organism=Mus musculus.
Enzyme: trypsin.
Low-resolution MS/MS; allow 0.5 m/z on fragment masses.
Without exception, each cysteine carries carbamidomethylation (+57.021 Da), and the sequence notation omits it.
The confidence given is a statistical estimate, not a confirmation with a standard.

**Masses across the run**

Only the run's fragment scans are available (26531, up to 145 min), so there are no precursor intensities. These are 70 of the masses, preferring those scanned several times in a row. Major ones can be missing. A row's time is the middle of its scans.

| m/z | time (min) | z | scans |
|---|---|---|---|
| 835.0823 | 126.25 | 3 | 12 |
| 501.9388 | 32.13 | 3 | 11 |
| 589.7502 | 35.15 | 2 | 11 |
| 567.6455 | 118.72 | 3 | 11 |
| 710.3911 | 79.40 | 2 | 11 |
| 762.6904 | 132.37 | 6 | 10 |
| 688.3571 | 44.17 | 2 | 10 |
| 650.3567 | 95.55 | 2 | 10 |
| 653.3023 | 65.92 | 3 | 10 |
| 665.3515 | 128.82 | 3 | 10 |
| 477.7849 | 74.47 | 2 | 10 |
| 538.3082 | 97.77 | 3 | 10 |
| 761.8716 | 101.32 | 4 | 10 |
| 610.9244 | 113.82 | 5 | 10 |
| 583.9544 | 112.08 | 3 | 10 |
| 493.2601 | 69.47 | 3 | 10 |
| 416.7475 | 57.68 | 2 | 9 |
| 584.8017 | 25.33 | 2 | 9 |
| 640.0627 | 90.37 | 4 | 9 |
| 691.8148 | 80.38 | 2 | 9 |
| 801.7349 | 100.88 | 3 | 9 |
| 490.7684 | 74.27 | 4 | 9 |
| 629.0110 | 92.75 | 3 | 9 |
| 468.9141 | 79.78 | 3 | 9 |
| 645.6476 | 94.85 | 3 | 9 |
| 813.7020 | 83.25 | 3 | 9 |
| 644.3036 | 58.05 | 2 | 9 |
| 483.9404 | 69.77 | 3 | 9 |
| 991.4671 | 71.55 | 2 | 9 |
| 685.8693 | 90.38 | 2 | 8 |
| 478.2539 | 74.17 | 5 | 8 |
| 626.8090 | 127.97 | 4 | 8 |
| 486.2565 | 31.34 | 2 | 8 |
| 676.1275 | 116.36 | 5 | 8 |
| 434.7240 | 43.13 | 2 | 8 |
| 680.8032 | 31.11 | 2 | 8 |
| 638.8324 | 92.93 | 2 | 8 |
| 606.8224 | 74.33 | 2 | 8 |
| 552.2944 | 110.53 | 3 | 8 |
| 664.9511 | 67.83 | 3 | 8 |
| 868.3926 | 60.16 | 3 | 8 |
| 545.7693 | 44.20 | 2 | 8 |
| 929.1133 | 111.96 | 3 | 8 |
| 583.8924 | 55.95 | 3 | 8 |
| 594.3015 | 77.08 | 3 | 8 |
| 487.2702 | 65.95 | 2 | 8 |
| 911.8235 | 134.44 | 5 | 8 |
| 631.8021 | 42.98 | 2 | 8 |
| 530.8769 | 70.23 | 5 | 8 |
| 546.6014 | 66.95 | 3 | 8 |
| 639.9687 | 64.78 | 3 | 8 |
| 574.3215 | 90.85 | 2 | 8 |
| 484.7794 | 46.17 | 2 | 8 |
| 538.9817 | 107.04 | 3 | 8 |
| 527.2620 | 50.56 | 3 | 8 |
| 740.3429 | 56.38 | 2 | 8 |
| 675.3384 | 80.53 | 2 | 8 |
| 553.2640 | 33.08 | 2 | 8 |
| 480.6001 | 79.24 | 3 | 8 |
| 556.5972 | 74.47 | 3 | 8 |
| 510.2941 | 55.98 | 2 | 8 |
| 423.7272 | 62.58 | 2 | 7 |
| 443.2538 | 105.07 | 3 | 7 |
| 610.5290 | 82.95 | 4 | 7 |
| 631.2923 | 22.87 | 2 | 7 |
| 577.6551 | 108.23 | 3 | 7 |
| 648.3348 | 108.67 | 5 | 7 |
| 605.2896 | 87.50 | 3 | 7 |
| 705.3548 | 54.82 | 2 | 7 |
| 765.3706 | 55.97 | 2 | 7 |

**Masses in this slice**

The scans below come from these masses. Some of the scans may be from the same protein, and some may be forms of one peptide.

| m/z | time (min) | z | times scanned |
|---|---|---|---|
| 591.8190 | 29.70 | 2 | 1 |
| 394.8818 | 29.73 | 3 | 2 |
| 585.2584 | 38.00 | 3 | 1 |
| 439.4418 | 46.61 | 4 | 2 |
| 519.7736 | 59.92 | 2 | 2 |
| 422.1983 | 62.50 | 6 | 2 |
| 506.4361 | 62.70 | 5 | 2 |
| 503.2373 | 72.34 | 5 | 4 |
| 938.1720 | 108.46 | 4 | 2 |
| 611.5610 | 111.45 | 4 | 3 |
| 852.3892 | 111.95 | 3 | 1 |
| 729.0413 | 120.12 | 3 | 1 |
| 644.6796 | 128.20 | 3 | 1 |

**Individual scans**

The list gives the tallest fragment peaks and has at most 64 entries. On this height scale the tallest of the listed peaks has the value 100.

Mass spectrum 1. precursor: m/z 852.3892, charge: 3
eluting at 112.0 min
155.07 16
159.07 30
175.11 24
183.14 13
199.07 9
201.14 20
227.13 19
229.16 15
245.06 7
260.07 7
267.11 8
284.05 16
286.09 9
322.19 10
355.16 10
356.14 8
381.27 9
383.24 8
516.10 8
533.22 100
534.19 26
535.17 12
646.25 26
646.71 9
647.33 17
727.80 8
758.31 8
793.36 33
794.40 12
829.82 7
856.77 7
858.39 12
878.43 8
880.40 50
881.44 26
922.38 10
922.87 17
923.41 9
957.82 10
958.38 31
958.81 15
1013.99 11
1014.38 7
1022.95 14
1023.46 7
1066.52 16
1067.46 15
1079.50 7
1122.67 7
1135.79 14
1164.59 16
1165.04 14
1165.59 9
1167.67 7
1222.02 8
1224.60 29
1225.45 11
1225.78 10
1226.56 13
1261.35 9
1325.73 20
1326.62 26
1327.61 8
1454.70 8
Call: LDGPEEAECTKTGTWSFLPTCR
Certainty: 0.99
Protein: Beta-2-glycoprotein 1 (Apoh, Q01339)
Fragment matches:
175.11 y1
533.22 y4
267.11 y4++
646.25 y5
793.36 y6
880.40 y7
1066.52 y8
1167.67 y9
1224.60 y10
1325.73 y11
727.80 y12++
858.39 y14++
922.87 y15++
958.38 y16++
1022.95 y17++
1135.79 y19++
1222.02 y21++
229.16 b2
286.09 b3
383.24 b4
201.14 a2
355.16 a4
159.07 W immonium
534.19 y4 iso1
794.40 y6 iso1
881.44 y7 iso1
1225.45 y10 iso1

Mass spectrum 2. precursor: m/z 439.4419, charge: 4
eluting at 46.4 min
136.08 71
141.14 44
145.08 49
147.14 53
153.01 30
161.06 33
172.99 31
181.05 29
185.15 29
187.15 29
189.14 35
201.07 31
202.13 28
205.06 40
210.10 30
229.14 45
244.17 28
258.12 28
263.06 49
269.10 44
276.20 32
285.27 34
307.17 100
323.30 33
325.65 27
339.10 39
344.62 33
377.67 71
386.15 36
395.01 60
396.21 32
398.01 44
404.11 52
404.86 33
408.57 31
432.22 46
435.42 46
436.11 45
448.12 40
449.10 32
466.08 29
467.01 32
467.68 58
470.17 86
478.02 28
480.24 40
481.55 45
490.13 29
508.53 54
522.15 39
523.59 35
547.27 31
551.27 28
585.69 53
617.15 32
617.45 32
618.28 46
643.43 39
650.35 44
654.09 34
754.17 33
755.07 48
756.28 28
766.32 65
Call: N[Deamidated]GMM[Oxidation]HGDKIHFYCK
Certainty: 0.55
Not ruled out: N[Deamidated]GM[Oxidation]MHGDKIHFYCK (confidence 0.40)
The site of the modification is ambiguous.
Protein: Beta-2-glycoprotein 1 (Apoh, Q01339)
Fragment matches (first sequence):
147.14 y1
307.17 y2
470.17 y3
617.45 y4
754.17 y5
172.99 b2
643.43 b11++
145.08 a2
276.20 a3
136.08 Y immonium

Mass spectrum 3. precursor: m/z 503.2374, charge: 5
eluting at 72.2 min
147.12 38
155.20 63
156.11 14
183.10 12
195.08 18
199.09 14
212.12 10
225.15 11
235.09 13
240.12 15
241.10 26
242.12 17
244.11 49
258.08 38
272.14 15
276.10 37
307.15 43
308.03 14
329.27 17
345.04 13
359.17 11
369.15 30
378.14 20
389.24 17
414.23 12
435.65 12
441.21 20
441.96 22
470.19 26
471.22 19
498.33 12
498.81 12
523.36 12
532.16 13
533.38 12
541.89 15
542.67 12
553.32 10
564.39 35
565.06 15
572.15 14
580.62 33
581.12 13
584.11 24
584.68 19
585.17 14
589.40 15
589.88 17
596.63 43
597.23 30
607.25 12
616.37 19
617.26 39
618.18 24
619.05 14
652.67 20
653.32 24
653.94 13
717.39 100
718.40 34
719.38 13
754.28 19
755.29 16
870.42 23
Call: IQEQFKN[Deamidated]GMMHGDKIHFYCK
Certainty: 0.85
Not ruled out: something else (confidence 0.15)
Protein: Beta-2-glycoprotein 1 (Apoh, Q01339)
Fragment matches:
147.12 y1
307.15 y2
470.19 y3
617.26 y4
754.28 y5
580.62 y14+++
225.15 b2-NH3

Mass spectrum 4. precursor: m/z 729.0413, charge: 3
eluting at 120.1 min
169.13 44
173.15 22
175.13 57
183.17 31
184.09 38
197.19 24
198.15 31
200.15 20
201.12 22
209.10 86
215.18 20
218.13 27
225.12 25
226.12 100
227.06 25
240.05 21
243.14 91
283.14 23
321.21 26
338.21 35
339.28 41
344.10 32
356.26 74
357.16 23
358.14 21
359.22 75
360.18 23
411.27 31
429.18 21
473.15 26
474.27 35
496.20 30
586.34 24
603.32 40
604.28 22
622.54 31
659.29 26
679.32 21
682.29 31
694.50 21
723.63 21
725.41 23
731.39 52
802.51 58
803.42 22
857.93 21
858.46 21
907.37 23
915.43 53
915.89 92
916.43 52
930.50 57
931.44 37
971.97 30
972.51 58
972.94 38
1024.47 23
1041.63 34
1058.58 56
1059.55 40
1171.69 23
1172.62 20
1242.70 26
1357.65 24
Call: unidentified

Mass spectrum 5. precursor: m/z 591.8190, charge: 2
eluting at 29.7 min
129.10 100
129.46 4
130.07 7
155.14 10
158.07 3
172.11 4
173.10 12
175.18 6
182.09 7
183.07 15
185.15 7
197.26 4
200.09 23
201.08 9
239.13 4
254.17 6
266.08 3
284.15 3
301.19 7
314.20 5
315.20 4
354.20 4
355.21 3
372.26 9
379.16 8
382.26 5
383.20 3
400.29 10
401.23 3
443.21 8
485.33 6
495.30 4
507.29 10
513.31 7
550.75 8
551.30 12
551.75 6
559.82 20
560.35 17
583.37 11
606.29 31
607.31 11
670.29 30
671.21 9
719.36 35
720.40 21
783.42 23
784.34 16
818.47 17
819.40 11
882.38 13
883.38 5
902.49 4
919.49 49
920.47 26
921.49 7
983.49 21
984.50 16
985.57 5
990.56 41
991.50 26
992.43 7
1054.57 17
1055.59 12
Call: KATVLYQGM[Oxidation]R
Certainty: 0.99
Protein: Beta-2-glycoprotein 1 (Apoh, Q01339)
Fragment matches:
175.18 y1
379.16 y3
507.29 y4
670.29 y5
783.42 y6
882.38 y7
983.49 y8
1054.57 y9
200.09 b2
301.19 b3
400.29 b4
513.31 b5
158.07 y1-NH3
182.09 b2-H2O
183.07 b2-NH3
284.15 b3-NH3
382.26 b4-H2O
495.30 b5-H2O
990.56 b9-H2O
172.11 a2
372.26 a4
485.33 a5
401.23 b4 iso1
671.21 y5 iso1
883.38 y7 iso1
984.50 y8 iso1
1055.59 y9 iso1

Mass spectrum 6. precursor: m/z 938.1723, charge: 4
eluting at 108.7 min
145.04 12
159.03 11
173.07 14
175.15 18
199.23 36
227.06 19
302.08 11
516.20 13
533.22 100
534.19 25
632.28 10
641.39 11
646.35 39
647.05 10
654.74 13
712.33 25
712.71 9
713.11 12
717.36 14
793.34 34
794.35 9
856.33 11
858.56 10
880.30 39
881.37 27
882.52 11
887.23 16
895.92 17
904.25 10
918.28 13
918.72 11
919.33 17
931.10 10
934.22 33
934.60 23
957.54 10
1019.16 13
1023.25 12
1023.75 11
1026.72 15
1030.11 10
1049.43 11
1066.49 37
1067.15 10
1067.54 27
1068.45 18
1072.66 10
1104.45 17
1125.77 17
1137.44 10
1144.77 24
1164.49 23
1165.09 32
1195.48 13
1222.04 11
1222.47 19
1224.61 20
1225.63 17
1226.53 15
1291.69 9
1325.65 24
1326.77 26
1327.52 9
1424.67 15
Relative to scan 1, this peptide measures about 1194.51 Da heavier. Recurring here: scan 1's y1, y4, y5, y6, y7, y8, y10 and y11.
Call: ATFGCHETYKLDGPEEAECTKTGTWSFLPTCR
Certainty: 0.99
Protein: Beta-2-glycoprotein 1 (Apoh, Q01339)
Fragment matches:
175.15 y1
533.22 y4
646.35 y5
793.34 y6
880.30 y7
1066.49 y8
1224.61 y10
1325.65 y11
1164.49 y20++
173.07 b2
904.25 b8
1195.48 b10
712.33 b12++
918.28 b16++
516.20 y4-NH3
302.08 b3-H2O
145.04 a2
1049.43 b9-H2O or y8-NH3
159.03 W immonium
794.35 y6 iso1
881.37 y7 iso1
1225.63 y10 iso1

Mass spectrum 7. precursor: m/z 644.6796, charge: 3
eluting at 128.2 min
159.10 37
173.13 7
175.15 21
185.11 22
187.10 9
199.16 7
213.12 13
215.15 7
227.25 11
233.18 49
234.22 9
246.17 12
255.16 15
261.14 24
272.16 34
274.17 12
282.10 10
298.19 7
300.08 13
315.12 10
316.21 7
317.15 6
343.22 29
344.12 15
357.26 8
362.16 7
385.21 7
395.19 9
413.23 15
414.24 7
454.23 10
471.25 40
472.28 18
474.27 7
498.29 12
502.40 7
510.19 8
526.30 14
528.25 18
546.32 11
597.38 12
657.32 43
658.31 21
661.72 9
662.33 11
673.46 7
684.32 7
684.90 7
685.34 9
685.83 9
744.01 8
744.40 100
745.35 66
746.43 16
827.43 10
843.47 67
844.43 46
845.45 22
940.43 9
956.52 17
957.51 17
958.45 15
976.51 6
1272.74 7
Call: no reliable match

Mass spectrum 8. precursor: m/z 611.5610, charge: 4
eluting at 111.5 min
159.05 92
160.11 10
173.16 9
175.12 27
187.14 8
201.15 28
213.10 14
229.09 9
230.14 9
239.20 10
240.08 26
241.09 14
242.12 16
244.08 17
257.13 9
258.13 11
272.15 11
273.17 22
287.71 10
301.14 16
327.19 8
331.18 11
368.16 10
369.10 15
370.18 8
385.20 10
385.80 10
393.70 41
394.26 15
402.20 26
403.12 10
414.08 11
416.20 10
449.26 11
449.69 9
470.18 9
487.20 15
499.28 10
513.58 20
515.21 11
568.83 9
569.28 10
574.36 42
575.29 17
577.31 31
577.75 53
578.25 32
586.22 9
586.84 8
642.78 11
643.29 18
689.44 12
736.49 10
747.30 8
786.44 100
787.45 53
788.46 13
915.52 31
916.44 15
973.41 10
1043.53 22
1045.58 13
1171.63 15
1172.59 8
Call: ASQDIGSSLNWLQQEPDGTIKR
Certainty: 0.99
Protein: Immunoglobulin kappa chain variable 9-120 (Igkv9-120, P01639)
Fragment matches:
175.12 y1
416.20 y3
574.36 y5
287.71 y5++
689.44 y6
786.44 y7
393.70 y7++
915.52 y8
1043.53 y9
1171.63 y10
642.78 y11++
402.20 b4
515.21 b5
973.41 b10
575.29 y5 iso1
787.45 y7 iso1
916.44 y8 iso1
1172.59 y10 iso1

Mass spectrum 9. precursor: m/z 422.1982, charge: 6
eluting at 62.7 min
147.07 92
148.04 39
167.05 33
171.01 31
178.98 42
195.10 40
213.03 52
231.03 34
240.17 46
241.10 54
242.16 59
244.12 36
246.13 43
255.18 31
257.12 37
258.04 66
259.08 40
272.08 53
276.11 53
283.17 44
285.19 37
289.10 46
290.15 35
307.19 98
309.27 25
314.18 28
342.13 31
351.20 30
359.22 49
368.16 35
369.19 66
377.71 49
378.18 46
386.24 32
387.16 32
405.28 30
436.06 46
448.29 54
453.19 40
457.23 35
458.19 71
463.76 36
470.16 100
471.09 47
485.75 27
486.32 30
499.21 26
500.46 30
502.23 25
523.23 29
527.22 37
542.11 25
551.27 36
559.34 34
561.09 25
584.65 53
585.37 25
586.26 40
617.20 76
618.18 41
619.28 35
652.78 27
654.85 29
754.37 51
Compared with scan 3, this peptide measures about 15.99 Da heavier. Shared peaks include that scan's y1, y2, y3, y4 and y5.
Call: IQEQFKN[Deamidated]GMM[Oxidation]HGDKIHFYCK
Certainty: 0.85
Not ruled out: something else (confidence 0.15)
Protein: Beta-2-glycoprotein 1 (Apoh, Q01339)
Fragment matches:
147.07 y1
307.19 y2
470.16 y3
617.20 y4
309.27 y4++
754.37 y5
652.78 y10++
242.16 b2
499.21 b4
289.10 y2-H2O
618.18 y4 iso1

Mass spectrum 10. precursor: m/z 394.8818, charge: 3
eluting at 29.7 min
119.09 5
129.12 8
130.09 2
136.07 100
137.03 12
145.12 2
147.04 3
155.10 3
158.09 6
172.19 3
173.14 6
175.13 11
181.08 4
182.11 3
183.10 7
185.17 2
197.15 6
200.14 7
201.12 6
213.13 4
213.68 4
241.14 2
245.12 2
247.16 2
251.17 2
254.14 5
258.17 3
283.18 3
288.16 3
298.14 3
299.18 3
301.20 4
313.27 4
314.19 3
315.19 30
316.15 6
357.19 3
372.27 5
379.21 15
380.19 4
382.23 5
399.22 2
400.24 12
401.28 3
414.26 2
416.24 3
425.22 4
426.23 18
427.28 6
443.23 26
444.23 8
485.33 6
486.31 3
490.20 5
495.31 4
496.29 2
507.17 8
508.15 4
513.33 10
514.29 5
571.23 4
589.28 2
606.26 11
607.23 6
Same neutral mass as scan 5, in a different charge state and at about the same time. The peaks in common include scan 5's b2, b3, b4, b5, y1, y3 and y4.
Call: KATVLYQGM[Oxidation]R
Certainty: 0.99
Protein: Beta-2-glycoprotein 1 (Apoh, Q01339)
Fragment matches:
175.13 y1
379.21 y3
507.17 y4
200.14 b2
301.20 b3
400.24 b4
513.33 b5
283.18 b3-H2O
172.19 a2
136.07 Y immonium
380.19 y3 iso1
401.28 b4 iso1
508.15 y4 iso1

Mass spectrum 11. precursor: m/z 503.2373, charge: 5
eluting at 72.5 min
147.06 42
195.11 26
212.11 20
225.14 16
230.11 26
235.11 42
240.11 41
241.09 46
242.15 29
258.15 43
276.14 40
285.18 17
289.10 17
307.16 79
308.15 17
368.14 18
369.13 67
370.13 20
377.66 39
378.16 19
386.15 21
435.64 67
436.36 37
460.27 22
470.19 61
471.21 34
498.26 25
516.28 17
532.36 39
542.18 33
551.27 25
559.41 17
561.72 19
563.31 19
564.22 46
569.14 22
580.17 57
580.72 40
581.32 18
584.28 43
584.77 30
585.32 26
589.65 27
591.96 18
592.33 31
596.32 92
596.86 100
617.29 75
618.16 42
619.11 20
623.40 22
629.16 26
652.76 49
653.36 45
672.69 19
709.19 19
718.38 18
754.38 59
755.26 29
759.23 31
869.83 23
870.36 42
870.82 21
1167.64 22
The same precursor as scan 3 and at about the same time. Recurring here: scan 3's y1, y2, y3, y4 and y5.
Call: IQEQFKN[Deamidated]GMMHGDKIHFYCK
Certainty: 0.90
Protein: Beta-2-glycoprotein 1 (Apoh, Q01339)
Fragment matches:
147.06 y1
307.16 y2
470.19 y3
617.29 y4
754.38 y5
377.66 y5++
498.26 y7++
1167.64 y9
584.28 y9++
652.76 y10++
435.64 y10+++
718.38 y11++
542.18 y13+++
870.36 y14++
759.23 b13++
289.10 y2-H2O
225.14 b2-NH3
755.26 y5 iso1

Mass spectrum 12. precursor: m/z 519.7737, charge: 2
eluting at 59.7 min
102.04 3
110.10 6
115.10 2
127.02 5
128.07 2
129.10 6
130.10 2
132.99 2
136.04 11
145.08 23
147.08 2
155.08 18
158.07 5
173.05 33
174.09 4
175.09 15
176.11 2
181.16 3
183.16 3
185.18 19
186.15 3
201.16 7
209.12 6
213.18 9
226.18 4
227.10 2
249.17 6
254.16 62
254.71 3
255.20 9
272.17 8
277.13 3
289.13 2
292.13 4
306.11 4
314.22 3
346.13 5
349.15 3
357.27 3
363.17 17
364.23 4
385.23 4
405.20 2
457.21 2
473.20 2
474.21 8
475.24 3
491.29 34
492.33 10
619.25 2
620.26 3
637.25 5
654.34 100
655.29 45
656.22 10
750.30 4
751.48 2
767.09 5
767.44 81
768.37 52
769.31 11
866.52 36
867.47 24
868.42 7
Call: ATVLYQGMR
Certainty: 0.99
Protein: Beta-2-glycoprotein 1 (Apoh, Q01339)
Fragment matches:
175.09 y1
306.11 y2
363.17 y3
491.29 y4
654.34 y5
767.44 y6
866.52 y7
173.05 b2
272.17 b3
385.23 b4
158.07 y1-NH3
289.13 y2-NH3
346.13 y3-NH3
473.20 y4-H2O
474.21 y4-NH3
637.25 y5-NH3
750.30 y6-NH3
155.08 b2-H2O
254.16 b3-H2O
145.08 a2
357.27 a4
136.04 Y immonium
364.23 y3 iso1
475.24 y4-NH3 iso1
492.33 y4 iso1
655.29 y5 iso1
751.48 y6-NH3 iso1
768.37 y6 iso1
867.47 y7 iso1

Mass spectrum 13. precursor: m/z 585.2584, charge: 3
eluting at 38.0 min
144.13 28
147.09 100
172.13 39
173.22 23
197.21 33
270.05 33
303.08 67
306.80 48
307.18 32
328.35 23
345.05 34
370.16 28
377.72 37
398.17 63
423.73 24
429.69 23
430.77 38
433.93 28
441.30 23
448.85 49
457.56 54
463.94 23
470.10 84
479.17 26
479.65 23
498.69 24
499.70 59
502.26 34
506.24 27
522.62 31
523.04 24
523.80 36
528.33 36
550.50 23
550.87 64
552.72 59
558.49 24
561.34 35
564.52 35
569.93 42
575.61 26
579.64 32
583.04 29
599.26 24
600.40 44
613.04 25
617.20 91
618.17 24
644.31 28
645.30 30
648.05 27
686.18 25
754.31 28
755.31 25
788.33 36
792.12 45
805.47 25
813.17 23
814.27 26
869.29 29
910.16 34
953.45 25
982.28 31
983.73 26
Relative to scan 9, the neutral mass is about 774.39 Da lighter. The peaks in common include that scan's y1, y2, y3, y4 and y5.
Call: NGMM[Oxidation]HGDKIHFYCK
Certainty: 0.85
Not ruled out: NGM[Oxidation]MHGDKIHFYCK (confidence 0.15)
The site of the modification is ambiguous.
Protein: Beta-2-glycoprotein 1 (Apoh, Q01339)
Fragment matches (first sequence):
147.09 y1
307.18 y2
470.10 y3
617.20 y4
754.31 y5
498.69 y7++
792.12 y12++
528.33 y12+++
172.13 b2
303.08 b3
599.26 y4-H2O
869.29 b8-H2O
618.17 y4 iso1

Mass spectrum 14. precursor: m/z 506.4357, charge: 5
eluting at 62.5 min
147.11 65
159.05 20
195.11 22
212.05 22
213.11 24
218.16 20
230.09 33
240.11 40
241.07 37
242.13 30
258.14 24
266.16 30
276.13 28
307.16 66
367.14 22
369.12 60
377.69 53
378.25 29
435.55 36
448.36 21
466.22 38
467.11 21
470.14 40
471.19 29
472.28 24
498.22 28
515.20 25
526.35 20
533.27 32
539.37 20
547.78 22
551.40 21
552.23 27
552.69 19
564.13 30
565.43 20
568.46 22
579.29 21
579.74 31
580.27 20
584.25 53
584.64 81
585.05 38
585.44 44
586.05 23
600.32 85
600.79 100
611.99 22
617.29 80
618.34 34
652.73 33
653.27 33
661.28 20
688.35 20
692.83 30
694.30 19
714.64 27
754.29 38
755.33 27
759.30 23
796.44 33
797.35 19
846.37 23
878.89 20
Same neutral mass as scan 9, at another charge and at about the same time. A modification may sit on another residue here, which would move the fragments between the two sites. Recurring here: that scan's y1, y2, y3, y4, y5 and y10++.
Call: IQEQFKN[Deamidated]GM[Oxidation]MHGDKIHFYCK
Certainty: 0.85
Not ruled out: something else (confidence 0.15)
Protein: Beta-2-glycoprotein 1 (Apoh, Q01339)
Fragment matches:
147.11 y1
307.16 y2
470.14 y3
617.29 y4
754.29 y5
377.69 y5++
498.22 y7++
584.25 y9++
652.73 y10++
435.55 y10+++
878.89 b15-H2O++
618.34 y4 iso1

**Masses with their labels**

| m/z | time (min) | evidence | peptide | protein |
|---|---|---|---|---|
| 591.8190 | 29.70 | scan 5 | KATVLYQGM[Oxidation]R | Apoh |
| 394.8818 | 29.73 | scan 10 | KATVLYQGM[Oxidation]R | Apoh |
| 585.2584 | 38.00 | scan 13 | NGMM[Oxidation]HGDKIHFYCK (site uncertain) | Apoh |
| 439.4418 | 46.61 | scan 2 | N[Deamidated]GMM[Oxidation]HGDKIHFYCK (site uncertain) | Apoh |
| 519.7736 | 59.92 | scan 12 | ATVLYQGMR | Apoh |
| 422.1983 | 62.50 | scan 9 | IQEQFKN[Deamidated]GMM[Oxidation]HGDKIHFYCK | Apoh |
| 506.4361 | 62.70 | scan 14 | IQEQFKN[Deamidated]GM[Oxidation]MHGDKIHFYCK | Apoh |
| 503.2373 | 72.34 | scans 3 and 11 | IQEQFKN[Deamidated]GMMHGDKIHFYCK | Apoh |
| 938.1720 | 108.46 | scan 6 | ATFGCHETYKLDGPEEAECTKTGTWSFLPTCR | Apoh |
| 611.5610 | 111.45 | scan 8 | ASQDIGSSLNWLQQEPDGTIKR | Igkv9-120 |
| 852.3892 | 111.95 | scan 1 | LDGPEEAECTKTGTWSFLPTCR | Apoh |
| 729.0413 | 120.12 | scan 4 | unlabelled | - |
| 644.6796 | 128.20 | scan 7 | unlabelled | - |

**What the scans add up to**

- Scans 1, 2, 3, 5, 6, 9, 10, 11, 12, 13 and 14: 6 peptides of Beta-2-glycoprotein 1 (Apoh, Q01339). These scans cover residues 230-261, 270-279 and 282-301 of its 345 residues.